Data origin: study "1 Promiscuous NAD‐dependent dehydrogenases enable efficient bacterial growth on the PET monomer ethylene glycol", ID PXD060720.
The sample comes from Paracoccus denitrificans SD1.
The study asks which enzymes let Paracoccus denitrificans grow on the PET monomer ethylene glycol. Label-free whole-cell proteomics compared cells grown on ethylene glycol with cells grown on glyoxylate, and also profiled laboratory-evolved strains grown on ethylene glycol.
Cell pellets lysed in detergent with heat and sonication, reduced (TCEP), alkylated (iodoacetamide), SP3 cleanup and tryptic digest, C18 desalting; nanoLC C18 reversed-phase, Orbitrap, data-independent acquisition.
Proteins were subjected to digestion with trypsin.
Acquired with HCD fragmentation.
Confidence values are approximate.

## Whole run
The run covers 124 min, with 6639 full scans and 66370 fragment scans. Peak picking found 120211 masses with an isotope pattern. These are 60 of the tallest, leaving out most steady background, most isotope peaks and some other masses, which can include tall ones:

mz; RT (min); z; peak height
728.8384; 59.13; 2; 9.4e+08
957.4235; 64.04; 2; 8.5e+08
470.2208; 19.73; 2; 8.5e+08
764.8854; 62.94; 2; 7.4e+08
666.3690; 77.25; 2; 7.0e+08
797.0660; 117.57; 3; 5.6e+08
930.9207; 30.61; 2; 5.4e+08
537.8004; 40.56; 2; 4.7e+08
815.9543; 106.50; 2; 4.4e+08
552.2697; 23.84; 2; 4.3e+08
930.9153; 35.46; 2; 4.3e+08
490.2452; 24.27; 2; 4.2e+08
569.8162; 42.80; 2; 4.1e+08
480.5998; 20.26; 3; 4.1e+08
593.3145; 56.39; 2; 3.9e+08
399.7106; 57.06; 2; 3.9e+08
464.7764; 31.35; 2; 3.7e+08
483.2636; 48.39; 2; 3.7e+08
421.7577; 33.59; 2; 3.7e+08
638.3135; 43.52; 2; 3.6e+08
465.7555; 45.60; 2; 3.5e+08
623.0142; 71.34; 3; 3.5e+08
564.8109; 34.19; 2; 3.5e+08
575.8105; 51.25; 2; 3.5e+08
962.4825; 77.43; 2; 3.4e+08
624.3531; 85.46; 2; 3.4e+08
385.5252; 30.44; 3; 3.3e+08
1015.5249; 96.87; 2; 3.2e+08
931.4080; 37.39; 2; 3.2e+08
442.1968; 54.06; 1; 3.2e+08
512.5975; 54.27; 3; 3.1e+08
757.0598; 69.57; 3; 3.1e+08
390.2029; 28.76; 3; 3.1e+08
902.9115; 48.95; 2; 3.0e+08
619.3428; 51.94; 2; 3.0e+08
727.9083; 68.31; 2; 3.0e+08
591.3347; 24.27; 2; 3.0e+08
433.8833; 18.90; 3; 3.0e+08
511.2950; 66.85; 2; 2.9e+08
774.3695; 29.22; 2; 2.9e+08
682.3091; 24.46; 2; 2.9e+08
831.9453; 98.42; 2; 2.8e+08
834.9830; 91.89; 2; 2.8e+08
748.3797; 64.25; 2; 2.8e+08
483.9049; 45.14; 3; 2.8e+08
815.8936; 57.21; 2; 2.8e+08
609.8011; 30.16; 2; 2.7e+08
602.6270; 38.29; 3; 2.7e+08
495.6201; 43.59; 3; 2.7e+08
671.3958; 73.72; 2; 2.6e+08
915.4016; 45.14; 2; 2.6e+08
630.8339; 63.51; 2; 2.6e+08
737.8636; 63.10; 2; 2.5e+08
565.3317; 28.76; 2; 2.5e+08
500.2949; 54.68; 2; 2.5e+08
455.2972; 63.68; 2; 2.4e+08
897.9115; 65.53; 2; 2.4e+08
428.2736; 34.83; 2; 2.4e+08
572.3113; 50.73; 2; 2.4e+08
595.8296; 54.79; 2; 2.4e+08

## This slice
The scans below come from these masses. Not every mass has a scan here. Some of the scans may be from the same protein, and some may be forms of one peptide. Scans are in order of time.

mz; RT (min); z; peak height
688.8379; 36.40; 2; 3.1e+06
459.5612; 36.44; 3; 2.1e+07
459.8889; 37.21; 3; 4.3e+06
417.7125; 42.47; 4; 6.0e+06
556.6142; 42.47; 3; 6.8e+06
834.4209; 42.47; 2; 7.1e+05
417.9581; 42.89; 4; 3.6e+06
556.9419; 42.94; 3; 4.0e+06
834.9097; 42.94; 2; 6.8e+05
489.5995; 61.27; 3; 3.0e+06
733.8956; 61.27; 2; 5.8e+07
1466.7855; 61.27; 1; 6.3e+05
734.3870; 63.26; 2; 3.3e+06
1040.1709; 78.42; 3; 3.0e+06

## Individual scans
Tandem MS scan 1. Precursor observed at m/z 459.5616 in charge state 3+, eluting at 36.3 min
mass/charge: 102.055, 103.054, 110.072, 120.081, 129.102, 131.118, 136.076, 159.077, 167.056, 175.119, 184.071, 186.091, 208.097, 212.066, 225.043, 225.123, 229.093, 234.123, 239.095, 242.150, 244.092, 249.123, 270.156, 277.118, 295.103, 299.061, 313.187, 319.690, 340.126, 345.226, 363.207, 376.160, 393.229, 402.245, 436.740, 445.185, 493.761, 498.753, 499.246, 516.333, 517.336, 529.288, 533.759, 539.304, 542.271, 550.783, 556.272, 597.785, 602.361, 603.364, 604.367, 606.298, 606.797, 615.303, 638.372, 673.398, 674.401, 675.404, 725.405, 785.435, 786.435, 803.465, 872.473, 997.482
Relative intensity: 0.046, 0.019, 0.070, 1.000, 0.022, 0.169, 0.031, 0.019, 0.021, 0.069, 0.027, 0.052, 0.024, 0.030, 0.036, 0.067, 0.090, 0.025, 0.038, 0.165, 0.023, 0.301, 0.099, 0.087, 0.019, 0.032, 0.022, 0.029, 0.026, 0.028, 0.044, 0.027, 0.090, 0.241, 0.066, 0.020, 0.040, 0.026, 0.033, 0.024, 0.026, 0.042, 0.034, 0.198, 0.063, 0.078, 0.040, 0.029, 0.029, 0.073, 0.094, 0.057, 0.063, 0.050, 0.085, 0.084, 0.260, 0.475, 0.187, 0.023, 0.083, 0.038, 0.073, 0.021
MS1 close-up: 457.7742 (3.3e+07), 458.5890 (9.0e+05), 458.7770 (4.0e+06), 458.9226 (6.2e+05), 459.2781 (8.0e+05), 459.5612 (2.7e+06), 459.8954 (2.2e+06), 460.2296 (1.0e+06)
Candidate peptides:
- FENNFSVHGGIR, firm, 99%
Assignments:
- immonium F, 120.081
- a2+, 249.123
- y4+, 402.245
- y5+, 539.304
- y7+, 725.405
- y5++, 270.156
- int NN, 229.093
- b2+, 277.118
- y6+, 638.372
- y10++, 550.783
- y8+, 872.473
- immonium H, 110.072
- y1+, 175.119
- y8++, 436.740
- y11-NH3++, 606.797
- y10-NH3++, 542.271
- y11-H2O++, 606.298
- y11++, 615.303
- immonium E, 102.055
- y7++, 363.207
- y9++, 493.761
- y6++, 319.690
- y3+, 345.226
- int NNF, 376.160
- int EN, 244.092

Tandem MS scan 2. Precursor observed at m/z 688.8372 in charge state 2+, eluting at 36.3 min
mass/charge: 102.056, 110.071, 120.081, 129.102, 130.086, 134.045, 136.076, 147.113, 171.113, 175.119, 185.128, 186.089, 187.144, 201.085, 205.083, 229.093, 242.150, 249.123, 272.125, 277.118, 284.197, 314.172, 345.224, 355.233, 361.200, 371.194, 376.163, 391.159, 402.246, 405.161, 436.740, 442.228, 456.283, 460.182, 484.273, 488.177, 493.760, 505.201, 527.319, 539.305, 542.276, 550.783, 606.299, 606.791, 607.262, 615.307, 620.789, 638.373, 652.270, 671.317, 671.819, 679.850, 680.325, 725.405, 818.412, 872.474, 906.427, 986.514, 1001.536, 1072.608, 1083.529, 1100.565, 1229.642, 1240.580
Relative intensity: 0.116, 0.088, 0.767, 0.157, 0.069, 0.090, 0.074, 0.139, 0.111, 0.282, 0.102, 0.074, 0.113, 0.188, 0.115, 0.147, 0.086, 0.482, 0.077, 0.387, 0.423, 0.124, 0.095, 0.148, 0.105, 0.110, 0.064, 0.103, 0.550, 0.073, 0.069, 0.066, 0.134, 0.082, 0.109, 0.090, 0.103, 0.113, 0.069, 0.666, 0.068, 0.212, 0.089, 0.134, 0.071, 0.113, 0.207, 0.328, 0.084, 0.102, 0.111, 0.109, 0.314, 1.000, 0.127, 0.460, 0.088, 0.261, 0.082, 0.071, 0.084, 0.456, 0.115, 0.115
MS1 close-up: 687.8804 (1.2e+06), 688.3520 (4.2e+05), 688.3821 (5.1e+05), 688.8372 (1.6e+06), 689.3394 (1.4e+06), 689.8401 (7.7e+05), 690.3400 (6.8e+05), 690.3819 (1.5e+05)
Same neutral mass as scan 1, in a different charge state and at about the same time. Recurring here: scan 1's y5+, y6+, y7+, y8+, y8++, y9++, y10++ and y11++.
Candidate peptides:
- FENNFSVHGGIR, firm, 99%
Assignments:
- y7+, 725.405
- immonium F, 120.081
- y5+, 539.305
- y4+, 402.246
- a2+, 249.123
- y8+, 872.474
- y10+, 1100.565
- b2+, 277.118
- y6+, 638.373
- p-NH3++, 680.325
- y1+, 175.119
- y9+, 986.514
- y10++, 550.783
- int NN, 229.093
- y11-NH3++, 606.791
- immonium E, 102.056
- y11++, 615.307
- b4+, 505.201
- int GI, 171.113
- b3+, 391.159
- y9++, 493.760
- y3+, 345.224
- b4-NH3+, 488.177
- y11-H2O++, 606.299
- immonium H, 110.071
- y10-NH3+, 1083.529
- b5+, 652.270
- y8++, 436.740
- y10-NH3++, 542.276
- int NNF, 376.163

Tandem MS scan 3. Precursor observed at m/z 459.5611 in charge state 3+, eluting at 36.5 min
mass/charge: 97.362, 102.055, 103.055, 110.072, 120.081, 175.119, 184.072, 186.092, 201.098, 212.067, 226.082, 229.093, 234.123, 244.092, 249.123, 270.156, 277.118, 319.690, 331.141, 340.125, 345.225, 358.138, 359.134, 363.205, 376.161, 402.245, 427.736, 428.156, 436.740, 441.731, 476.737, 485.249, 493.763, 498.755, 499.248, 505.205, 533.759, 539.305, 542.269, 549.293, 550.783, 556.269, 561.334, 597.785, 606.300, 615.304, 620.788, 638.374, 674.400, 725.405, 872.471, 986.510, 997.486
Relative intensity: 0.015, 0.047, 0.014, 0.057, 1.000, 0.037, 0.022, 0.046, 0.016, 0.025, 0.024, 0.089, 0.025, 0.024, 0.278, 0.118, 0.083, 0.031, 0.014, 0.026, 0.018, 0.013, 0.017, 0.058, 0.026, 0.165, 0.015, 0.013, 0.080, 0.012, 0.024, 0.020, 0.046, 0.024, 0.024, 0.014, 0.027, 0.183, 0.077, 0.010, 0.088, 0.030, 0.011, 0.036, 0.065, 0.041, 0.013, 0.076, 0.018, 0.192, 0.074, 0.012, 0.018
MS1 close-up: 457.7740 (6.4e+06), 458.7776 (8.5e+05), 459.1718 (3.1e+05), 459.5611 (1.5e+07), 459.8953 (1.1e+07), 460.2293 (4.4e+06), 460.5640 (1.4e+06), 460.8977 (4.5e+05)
Same precursor as scan 1 and at about the same time. Shared peaks include scan 1's y6++, y7+, y7++, y8+, y8++, y9++, y10++ and y11++.
Candidate peptides:
- FENNFSVHGGIR, firm, 99%
Assignments:
- immonium F, 120.081
- a2+, 249.123
- y7+, 725.405
- y5+, 539.305
- y4+, 402.245
- y5++, 270.156
- int NN, 229.093
- y10++, 550.783
- b2+, 277.118
- y8++, 436.740
- y10-NH3++, 542.269
- y6+, 638.374
- y8+, 872.471
- y11-H2O++, 606.300
- y7++, 363.205
- immonium H, 110.072
- immonium E, 102.055
- y9++, 493.763
- y11++, 615.304
- y1+, 175.119
- y6++, 319.690
- int NNF, 376.161
- int ENN-H2O, 340.125
- int EN, 244.092
- int EN-H2O, 226.082
- y9-NH3++, 485.249
- y3+, 345.225
- int NN-CO, 201.098
- y8-H2O++, 427.736
- b4+, 505.205
- int ENN, 358.138
- y9+, 986.510

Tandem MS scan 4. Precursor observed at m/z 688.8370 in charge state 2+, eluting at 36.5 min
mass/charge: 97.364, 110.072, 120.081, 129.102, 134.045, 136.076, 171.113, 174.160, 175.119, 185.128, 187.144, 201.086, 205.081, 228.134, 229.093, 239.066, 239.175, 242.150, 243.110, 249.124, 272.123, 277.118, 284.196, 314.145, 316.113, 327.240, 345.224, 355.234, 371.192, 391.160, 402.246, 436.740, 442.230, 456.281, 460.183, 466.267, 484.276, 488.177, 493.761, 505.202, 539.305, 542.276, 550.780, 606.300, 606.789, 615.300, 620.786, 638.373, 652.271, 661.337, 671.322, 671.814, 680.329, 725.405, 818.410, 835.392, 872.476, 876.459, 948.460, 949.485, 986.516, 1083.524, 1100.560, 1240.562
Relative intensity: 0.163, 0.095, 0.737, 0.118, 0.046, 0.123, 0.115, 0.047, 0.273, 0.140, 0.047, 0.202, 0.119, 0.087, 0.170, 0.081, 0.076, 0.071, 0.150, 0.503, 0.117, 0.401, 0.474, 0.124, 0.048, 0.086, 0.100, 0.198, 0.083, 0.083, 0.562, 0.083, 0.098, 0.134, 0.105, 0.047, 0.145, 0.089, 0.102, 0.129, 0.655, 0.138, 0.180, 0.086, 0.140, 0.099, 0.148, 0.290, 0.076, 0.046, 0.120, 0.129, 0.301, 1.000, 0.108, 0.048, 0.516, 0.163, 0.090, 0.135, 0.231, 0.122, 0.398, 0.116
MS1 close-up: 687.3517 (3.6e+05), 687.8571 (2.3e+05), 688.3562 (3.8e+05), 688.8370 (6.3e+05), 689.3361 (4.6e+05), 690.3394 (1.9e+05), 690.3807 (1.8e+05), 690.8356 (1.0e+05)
The same precursor as scan 2 and at about the same time. The peaks in common include that scan's y7+, y8+, y8++, y9+, y9++, y10+, y10++ and y11++.
Candidate peptides:
- FENNFSVHGGIR, firm, 99%
Assignments:
- y7+, 725.405
- immonium F, 120.081
- y5+, 539.305
- y4+, 402.246
- y8+, 872.476
- a2+, 249.124
- b2+, 277.118
- y10+, 1100.560
- p-NH3++, 680.329
- y6+, 638.373
- y1+, 175.119
- y9+, 986.516
- y10++, 550.780
- int NN, 229.093
- y11-NH3++, 606.789
- b4+, 505.202
- y10-NH3+, 1083.524
- int GI, 171.113
- y9++, 493.761
- y3+, 345.224
- y11++, 615.300
- immonium H, 110.072
- b4-NH3+, 488.177
- int GGI, 228.134
- y11-H2O++, 606.300
- b3+, 391.160
- y8++, 436.740
- b5+, 652.271

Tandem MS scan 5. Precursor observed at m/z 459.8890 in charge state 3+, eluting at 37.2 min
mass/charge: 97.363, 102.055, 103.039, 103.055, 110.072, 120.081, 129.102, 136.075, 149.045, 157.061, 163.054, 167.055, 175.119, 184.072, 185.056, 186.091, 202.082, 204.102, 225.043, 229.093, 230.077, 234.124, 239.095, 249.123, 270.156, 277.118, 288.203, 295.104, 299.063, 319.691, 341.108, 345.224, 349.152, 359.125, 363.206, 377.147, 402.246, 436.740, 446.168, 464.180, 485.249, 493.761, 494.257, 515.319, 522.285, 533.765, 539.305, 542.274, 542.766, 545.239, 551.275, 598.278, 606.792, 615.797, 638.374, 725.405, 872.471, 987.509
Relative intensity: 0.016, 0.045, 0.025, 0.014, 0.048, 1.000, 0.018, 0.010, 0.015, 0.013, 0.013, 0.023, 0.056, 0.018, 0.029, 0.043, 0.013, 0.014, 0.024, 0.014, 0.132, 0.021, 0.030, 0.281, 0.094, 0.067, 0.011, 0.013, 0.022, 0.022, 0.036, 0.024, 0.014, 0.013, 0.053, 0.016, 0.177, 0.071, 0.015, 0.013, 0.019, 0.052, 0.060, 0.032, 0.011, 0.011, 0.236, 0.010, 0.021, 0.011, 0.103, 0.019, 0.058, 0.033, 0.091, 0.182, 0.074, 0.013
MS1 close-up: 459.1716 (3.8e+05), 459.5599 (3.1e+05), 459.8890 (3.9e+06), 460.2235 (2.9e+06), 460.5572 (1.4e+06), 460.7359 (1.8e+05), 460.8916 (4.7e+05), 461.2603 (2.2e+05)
Relative to scan 1, this peptide measures about 0.98 Da heavier. Shared peaks include that scan's y5+, y5++, y6+, y6++, y7+, y7++, y8+ and y8++. Shifted by that mass, divided by the ion's charge: scan 1's y9++ to 494.257, y10++ to 551.275, y11++ to 615.797.
Candidate peptides:
- FENN(deam)FSVHGGIR, tentative, 55%
- FEN(deam)NFSVHGGIR, tentative, 40%
The fragments leave the site open.
Assignments, taking the likeliest candidate:
- immonium F, 120.081
- a2+, 249.123
- y5+, 539.305
- y7+, 725.405
- y4+, 402.246
- int NN(deam), 230.077
- y10++, 551.275
- y5++, 270.156
- y6+, 638.374
- y8+, 872.471
- y8++, 436.740
- b2+, 277.118
- y9++, 494.257
- y11-H2O++, 606.792
- y1+, 175.119
- y7++, 363.206
- immonium H, 110.072
- immonium E, 102.055
- y11++, 615.797
- y3+, 345.224
- y6++, 319.691
- y10-NH3++, 542.766
- y9-H2O++, 485.249
- int NN(deam)F, 377.147
- int NN(deam)FS, 464.180
- int NN(deam)-CO, 202.082
- y9+, 987.509
- y2+, 288.203
- y10-H2O++, 542.274

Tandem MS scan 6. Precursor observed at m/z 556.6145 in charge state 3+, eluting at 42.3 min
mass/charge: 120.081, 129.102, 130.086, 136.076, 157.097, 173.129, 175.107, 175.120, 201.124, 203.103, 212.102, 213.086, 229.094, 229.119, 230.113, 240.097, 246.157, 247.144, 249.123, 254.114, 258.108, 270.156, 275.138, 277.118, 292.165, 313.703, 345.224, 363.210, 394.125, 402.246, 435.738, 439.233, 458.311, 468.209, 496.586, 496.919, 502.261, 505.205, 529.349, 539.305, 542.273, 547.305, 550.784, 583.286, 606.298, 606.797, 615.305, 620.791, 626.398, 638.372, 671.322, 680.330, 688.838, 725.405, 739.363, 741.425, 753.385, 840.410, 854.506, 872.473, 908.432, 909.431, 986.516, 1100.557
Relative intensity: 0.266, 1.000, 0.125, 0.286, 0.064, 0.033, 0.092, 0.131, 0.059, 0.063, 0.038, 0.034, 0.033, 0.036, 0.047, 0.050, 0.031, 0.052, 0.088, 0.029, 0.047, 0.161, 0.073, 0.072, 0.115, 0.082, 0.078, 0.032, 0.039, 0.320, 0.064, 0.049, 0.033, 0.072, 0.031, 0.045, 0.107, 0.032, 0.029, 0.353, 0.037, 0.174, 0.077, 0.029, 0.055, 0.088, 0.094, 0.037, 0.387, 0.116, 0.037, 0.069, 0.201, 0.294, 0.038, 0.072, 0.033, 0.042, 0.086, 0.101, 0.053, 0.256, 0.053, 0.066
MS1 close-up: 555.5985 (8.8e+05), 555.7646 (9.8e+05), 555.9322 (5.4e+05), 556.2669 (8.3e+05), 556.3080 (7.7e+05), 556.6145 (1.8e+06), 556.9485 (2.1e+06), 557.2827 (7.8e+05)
Compared with scan 1, this peptide measures about 291.16 Da heavier. Shared peaks include that scan's y5+, y5++, y6+, y7+, y7++, y8+, y10++ and y11++.
Candidate peptides:
- YKFENNFSVHGGIR, firm, 99%
Assignments:
- y5+, 539.305
- y4+, 402.246
- y7+, 725.405
- immonium Y, 136.076
- immonium F, 120.081
- y12++, 688.838
- y5++, 270.156
- y1+, 175.120
- y6+, 638.372
- b2+, 292.165
- y13+++, 502.261
- y8+, 872.473
- y11++, 615.305
- y11-NH3++, 606.797
- int FE-CO, 249.123
- y3+, 345.224
- y10++, 550.784
- b2-NH3+, 275.138
- int FE, 277.118
- y12-NH3++, 680.330
- y10+, 1100.557
- y11-H2O++, 606.298
- y9+, 986.516
- b3+, 439.233
- y10-NH3++, 542.273
- int NN, 229.094
- int FENN, 505.205
- y7++, 363.210
Likely interfering peptide: QELDPALVAR (2+), giving y2+ 246.157, b2+ 258.108, y4+ 458.311, y5+ 529.349, y6+ 626.398, y7+ 741.425, y8+ 854.506

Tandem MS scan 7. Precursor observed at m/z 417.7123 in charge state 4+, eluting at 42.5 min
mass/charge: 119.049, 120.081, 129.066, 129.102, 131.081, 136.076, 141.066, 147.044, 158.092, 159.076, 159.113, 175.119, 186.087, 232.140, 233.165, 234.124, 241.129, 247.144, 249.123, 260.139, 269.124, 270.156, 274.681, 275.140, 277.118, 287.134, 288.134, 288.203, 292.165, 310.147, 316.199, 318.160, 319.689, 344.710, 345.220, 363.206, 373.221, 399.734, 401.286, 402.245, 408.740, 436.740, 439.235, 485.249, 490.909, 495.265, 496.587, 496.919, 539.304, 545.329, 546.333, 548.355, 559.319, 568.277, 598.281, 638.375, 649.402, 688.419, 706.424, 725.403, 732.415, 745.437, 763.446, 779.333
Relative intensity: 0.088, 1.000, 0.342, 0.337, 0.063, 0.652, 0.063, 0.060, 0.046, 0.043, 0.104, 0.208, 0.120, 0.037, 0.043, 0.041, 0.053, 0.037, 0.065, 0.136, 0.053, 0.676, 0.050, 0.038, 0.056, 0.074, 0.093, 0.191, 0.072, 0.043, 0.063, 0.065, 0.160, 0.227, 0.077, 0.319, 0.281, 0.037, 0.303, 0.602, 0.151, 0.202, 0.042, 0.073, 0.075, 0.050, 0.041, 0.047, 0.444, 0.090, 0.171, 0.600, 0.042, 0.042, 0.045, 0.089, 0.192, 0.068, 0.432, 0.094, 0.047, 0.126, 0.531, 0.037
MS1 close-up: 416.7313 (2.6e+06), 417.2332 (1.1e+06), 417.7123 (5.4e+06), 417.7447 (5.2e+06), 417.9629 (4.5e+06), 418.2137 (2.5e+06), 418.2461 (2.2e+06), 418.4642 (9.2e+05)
The same neutral mass as scan 6, at another charge and at about the same time. Shared peaks include that scan's y1+, y3+, y4+, y5+, y5++, y6+, y7+ and y7++.
Candidate peptides:
- YKFENNFSVHGGIR, firm, 99%
Assignments:
- immonium F, 120.081
- y5++, 270.156
- immonium Y, 136.076
- y4+, 402.245
- y5+, 539.304
- y7++, 363.206
- y1+, 175.119
- y8++, 436.740
- y2+, 288.203
- y6++, 319.689
- y7+, 725.403
- y6+, 638.375
- y3+, 345.220
- y9-NH3++, 485.249
- b2+, 292.165
- int FE-CO, 249.123
- int FE, 277.118
- y1-NH3+, 158.092
- b3+, 439.235
- b4+, 568.277
- b2-NH3+, 275.140
- b6-NH3+, 779.333
Likely interfering peptide: AGGTFILR (2+), giving b2+ 129.066, b3+ 186.087, b4+ 287.134, y3+ 401.286, y4+ 548.355, y5+ 649.402, y6+ 706.424, y7+ 763.446

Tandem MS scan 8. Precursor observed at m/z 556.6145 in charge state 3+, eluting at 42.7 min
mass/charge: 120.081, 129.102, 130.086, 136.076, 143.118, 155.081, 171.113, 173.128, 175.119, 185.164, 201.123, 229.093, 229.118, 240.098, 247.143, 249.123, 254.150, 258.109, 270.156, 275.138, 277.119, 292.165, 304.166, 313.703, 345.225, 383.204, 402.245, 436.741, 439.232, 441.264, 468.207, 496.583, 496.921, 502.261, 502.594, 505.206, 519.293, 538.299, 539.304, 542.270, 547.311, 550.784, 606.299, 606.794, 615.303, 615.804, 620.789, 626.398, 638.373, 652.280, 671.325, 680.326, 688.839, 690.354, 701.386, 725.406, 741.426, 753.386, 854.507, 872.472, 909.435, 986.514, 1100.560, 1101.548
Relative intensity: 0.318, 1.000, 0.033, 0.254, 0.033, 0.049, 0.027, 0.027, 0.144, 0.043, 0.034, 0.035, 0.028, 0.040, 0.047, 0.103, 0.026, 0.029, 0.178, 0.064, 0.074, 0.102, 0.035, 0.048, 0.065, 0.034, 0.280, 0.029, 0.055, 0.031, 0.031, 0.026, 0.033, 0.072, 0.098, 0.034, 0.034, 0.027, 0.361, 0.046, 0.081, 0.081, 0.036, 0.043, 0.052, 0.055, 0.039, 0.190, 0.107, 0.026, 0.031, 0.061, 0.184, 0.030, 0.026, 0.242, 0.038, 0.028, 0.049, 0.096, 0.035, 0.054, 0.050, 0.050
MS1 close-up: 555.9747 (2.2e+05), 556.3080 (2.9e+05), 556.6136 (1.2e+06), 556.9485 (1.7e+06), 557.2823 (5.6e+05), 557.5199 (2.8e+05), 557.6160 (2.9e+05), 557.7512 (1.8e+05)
The same precursor as scan 6 and at about the same time. Shared peaks include scan 6's y7+, y8+, y9+, y10+, y10++, y11++, y12++ and y13+++.
Candidate peptides:
- YKFENNFSVHGGIR, firm, 99%
Assignments:
- y5+, 539.304
- immonium F, 120.081
- y4+, 402.245
- immonium Y, 136.076
- y7+, 725.406
- y12++, 688.839
- y5++, 270.156
- y1+, 175.119
- y6+, 638.373
- int FE-CO, 249.123
- b2+, 292.165
- y13+++ M+1, 502.594
- y8+, 872.472
- y10++, 550.784
- int FE, 277.119
- y13+++, 502.261
- y3+, 345.225
- b2-NH3+, 275.138
- y12-NH3++, 680.326
- b3+, 439.232
- y11++ M+1, 615.804
- y9+, 986.514
- y11++, 615.303
- y10+, 1100.560
- y10-NH3++, 542.270
- y11-NH3++, 606.794
- y11-H2O++, 606.299
- int NN, 229.093
- int FENN, 505.206
- int GI-CO, 143.118
- y8++, 436.741
- int GI, 171.113

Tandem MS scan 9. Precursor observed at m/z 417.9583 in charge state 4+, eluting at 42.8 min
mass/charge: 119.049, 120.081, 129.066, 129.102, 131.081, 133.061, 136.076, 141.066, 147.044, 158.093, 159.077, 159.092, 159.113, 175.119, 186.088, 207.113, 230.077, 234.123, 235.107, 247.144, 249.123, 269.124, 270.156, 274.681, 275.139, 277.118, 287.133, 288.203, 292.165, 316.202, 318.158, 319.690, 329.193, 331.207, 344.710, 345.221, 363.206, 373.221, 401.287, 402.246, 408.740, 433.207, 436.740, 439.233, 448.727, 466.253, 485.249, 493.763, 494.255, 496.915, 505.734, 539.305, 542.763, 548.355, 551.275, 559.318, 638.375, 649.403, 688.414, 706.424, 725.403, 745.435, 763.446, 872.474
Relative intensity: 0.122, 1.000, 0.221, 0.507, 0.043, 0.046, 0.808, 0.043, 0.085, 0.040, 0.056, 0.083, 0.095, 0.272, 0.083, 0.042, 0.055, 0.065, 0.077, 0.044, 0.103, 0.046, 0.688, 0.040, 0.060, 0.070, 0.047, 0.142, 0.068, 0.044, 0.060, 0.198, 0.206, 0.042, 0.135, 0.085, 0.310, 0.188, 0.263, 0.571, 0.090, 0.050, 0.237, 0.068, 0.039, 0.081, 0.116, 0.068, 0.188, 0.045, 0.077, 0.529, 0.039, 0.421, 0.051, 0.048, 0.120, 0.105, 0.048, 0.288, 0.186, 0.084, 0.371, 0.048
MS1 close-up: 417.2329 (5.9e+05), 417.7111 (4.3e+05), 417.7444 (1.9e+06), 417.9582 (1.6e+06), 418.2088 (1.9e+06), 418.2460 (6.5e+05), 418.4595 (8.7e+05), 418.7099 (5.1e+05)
Against scan 6, the neutral mass is about 0.98 Da heavier. Recurring here: scan 6's y3+, y4+, y5+, y5++, y6+, y7+, y7++ and y8+. Moved by the same mass, divided by the ion's charge: that scan's y10++ to 551.275.
Candidate peptides:
- YKFENN(deam)FSVHGGIR, fair, 70%
- YKFEN(deam)NFSVHGGIR, speculative, 25%
The fragments leave the site open.
Assignments, taking the likeliest candidate:
- immonium F, 120.081
- immonium Y, 136.076
- y5++, 270.156
- y4+, 402.246
- y5+, 539.305
- y7++, 363.206
- y1+, 175.119
- y8++, 436.740
- y6++, 319.690
- y9++, 494.255
- y7+, 725.403
- y2+, 288.203
- y6+, 638.375
- y9-H2O++, 485.249
- int FE-CO, 249.123
- y3+, 345.221
- int FS, 235.107
- int FE, 277.118
- b2+, 292.165
- b3+, 439.233
- b2-NH3+, 275.139
- int NN(deam), 230.077
- y10++, 551.275
- y8+, 872.474
- int FS-CO, 207.113
- y1-NH3+, 158.093
- y10-NH3++, 542.763

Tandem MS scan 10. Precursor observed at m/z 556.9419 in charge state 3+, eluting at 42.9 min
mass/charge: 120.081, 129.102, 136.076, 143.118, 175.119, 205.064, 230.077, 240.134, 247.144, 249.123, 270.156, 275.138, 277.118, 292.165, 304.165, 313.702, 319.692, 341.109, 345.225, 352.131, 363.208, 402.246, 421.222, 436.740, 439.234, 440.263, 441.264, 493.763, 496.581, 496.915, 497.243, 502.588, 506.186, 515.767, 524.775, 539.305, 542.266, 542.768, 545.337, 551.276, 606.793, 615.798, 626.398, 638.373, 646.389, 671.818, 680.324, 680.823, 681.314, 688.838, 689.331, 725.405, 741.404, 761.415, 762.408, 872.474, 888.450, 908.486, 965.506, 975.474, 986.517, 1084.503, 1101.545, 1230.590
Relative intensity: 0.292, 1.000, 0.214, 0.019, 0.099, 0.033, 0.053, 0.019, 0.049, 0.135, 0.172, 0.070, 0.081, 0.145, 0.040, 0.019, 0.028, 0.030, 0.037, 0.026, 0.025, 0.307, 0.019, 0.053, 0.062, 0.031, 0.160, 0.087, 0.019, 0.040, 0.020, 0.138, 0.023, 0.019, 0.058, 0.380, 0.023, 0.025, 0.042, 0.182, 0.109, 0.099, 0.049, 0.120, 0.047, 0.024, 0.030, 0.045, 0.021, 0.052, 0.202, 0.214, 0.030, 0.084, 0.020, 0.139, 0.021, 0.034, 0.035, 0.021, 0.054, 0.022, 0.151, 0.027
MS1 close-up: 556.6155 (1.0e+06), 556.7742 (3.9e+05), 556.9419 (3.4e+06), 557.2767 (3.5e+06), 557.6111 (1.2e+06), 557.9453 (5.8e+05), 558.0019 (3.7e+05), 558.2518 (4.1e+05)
Against scan 6, this peptide measures about 0.98 Da heavier. The peaks in common include that scan's y4+, y5+, y5++, y6+, y7+, y7++, y8+ and y9+. Moved by the same mass, divided by the ion's charge: scan 6's y10+ to 1101.545, y10++ to 551.276, y11++ to 615.798, y12++ to 689.331, y13+++ to 502.588.
Candidate peptides:
- YKFEN(deam)NFSVHGGIR, firm, 98%
Assignments:
- y5+, 539.305
- y4+, 402.246
- immonium F, 120.081
- immonium Y, 136.076
- y7+, 725.405
- y12++, 689.331
- y10++, 551.276
- y5++, 270.156
- y10+, 1101.545
- b2+, 292.165
- y8+, 872.474
- y13+++, 502.588
- int FE-CO, 249.123
- y6+, 638.373
- y11-H2O++, 606.793
- y11++, 615.798
- y1+, 175.119
- y9++, 493.763
- int FE, 277.118
- b2-NH3+, 275.138
- b3+, 439.234
- y9+, 986.517
- int N(deam)N, 230.077
- y8++, 436.740
- y12-NH3++, 680.823
- y3+, 345.225
- y12-H2O++, 680.324
- y6++, 319.692
- y11+, 1230.590
- y7++, 363.208
- y10-NH3++, 542.768
- int FEN(deam)N, 506.186
- y10-H2O++, 542.266
- b3-H2O+, 421.222

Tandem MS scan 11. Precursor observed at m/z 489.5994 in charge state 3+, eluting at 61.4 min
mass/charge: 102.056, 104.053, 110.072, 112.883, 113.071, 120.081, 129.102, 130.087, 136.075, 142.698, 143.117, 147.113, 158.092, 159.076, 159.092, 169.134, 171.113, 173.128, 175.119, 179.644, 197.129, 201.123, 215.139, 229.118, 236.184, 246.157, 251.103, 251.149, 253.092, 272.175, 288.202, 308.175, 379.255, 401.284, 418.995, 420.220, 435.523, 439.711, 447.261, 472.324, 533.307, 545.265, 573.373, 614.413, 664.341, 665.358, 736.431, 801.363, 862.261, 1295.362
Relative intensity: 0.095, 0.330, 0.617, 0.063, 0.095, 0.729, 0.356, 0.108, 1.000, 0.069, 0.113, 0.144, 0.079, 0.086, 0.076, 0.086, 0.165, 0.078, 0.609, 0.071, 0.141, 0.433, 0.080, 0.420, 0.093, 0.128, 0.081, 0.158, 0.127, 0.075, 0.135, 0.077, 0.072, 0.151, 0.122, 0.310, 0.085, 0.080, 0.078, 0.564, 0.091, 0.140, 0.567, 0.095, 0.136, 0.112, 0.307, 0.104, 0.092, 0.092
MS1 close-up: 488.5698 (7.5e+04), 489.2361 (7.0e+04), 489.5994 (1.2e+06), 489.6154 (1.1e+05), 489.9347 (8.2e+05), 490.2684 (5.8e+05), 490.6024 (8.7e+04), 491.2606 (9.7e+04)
Candidate peptides:
- VEVNSTTYTALLR, firm, 99%
Assignments:
- immonium Y, 136.075
- y1+, 175.119
- y5+, 573.373
- y4+, 472.324
- a2+, 201.123
- b2+, 229.118
- y6+, 736.431
- y3+, 401.284
- y2+, 288.202
- immonium E, 102.056
- y1-NH3+, 158.092

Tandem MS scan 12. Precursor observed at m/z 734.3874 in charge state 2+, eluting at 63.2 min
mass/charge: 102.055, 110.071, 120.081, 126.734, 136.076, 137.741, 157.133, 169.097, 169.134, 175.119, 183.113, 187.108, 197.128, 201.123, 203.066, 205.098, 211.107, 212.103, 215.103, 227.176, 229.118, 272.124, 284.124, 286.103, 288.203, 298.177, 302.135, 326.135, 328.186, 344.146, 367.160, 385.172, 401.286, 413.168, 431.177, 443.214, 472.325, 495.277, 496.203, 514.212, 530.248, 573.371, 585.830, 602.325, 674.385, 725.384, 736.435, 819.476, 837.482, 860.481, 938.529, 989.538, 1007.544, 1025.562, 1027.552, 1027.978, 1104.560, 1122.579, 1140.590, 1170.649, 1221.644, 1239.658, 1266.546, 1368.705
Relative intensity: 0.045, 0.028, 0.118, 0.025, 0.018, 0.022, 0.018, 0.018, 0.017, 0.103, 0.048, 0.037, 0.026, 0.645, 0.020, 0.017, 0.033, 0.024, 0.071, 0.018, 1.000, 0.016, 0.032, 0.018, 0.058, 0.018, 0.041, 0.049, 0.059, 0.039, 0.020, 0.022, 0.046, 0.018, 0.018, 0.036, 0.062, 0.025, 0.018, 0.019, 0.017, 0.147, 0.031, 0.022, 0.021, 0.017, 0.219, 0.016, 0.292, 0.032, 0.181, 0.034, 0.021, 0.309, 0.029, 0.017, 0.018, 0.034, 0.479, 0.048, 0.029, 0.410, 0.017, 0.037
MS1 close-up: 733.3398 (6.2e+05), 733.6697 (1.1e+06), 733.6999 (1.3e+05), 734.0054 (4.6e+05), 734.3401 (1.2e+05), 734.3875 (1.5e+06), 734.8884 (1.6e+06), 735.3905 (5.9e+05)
Compared with scan 11, the neutral mass is about 0.98 Da heavier. Recurring here: that scan's b2+, y1+, y2+, y3+, y4+, y5+ and y6+.
Candidate peptides:
- VEVN(deam)STTYTALLR, firm, 99%
Assignments:
- b2+, 229.118
- a2+, 201.123
- y10+, 1140.590
- y11+, 1239.658
- y9+, 1025.562
- y7+, 837.482
- y6+, 736.435
- y8+, 938.529
- y5+, 573.371
- y1+, 175.119
- int VN(deam), 215.103
- y4+, 472.325
- b3+, 328.186
- y2+, 288.203
- int EVN(deam)-H2O, 326.135
- y3+, 401.286
- immonium E, 102.055
- int VN(deam)S, 302.135
- int EVN(deam), 344.146
- y12+, 1368.705
- int VN(deam)-CO, 187.108
- b4+, 443.214
- y10-H2O+, 1122.579
- b2-H2O+, 211.107
- int VN(deam)S-H2O, 284.124
- y11-H2O+, 1221.644
- y9-H2O+, 1007.544
- int N(deam)S, 203.066
- int EVN(deam)S, 431.177
- int LL, 227.176
- immonium Y, 136.076
- p-H2O++, 725.384
- b5+, 530.248
- y7-H2O+, 819.476

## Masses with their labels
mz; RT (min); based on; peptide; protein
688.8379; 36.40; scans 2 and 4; FENNFSVHGGIR; Membrane protein involved in aromatic hydrocarbon degradation (A1AZK8)
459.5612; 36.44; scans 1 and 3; FENNFSVHGGIR; Membrane protein involved in aromatic hydrocarbon degradation (A1AZK8)
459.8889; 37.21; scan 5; FENN(deam)FSVHGGIR (site uncertain); Membrane protein involved in aromatic hydrocarbon degradation (A1AZK8)
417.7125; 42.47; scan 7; YKFENNFSVHGGIR; Membrane protein involved in aromatic hydrocarbon degradation (A1AZK8)
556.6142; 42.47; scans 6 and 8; YKFENNFSVHGGIR; Membrane protein involved in aromatic hydrocarbon degradation (A1AZK8)
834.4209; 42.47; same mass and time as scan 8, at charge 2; YKFENNFSVHGGIR; Membrane protein involved in aromatic hydrocarbon degradation (A1AZK8)
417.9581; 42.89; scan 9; YKFENN(deam)FSVHGGIR (site uncertain); Membrane protein involved in aromatic hydrocarbon degradation (A1AZK8)
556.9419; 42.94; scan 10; YKFEN(deam)NFSVHGGIR; Membrane protein involved in aromatic hydrocarbon degradation (A1AZK8)
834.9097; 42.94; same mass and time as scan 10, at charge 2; YKFEN(deam)NFSVHGGIR; Membrane protein involved in aromatic hydrocarbon degradation (A1AZK8)
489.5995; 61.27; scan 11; VEVNSTTYTALLR; Membrane protein involved in aromatic hydrocarbon degradation (A1AZK8)
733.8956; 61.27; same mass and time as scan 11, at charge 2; VEVNSTTYTALLR; Membrane protein involved in aromatic hydrocarbon degradation (A1AZK8)
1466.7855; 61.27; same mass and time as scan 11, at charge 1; VEVNSTTYTALLR; Membrane protein involved in aromatic hydrocarbon degradation (A1AZK8)
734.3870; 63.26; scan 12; VEVN(deam)STTYTALLR; Membrane protein involved in aromatic hydrocarbon degradation (A1AZK8)
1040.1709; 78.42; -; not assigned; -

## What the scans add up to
- Scans 1, 2, 3, 4, 5, 6, 7, 8, 9, 10, 11 and 12: 3 peptides of Membrane protein involved in aromatic hydrocarbon degradation (Pden_0590, A1AZK8). These scans cover residues 112-138 of its 385 residues.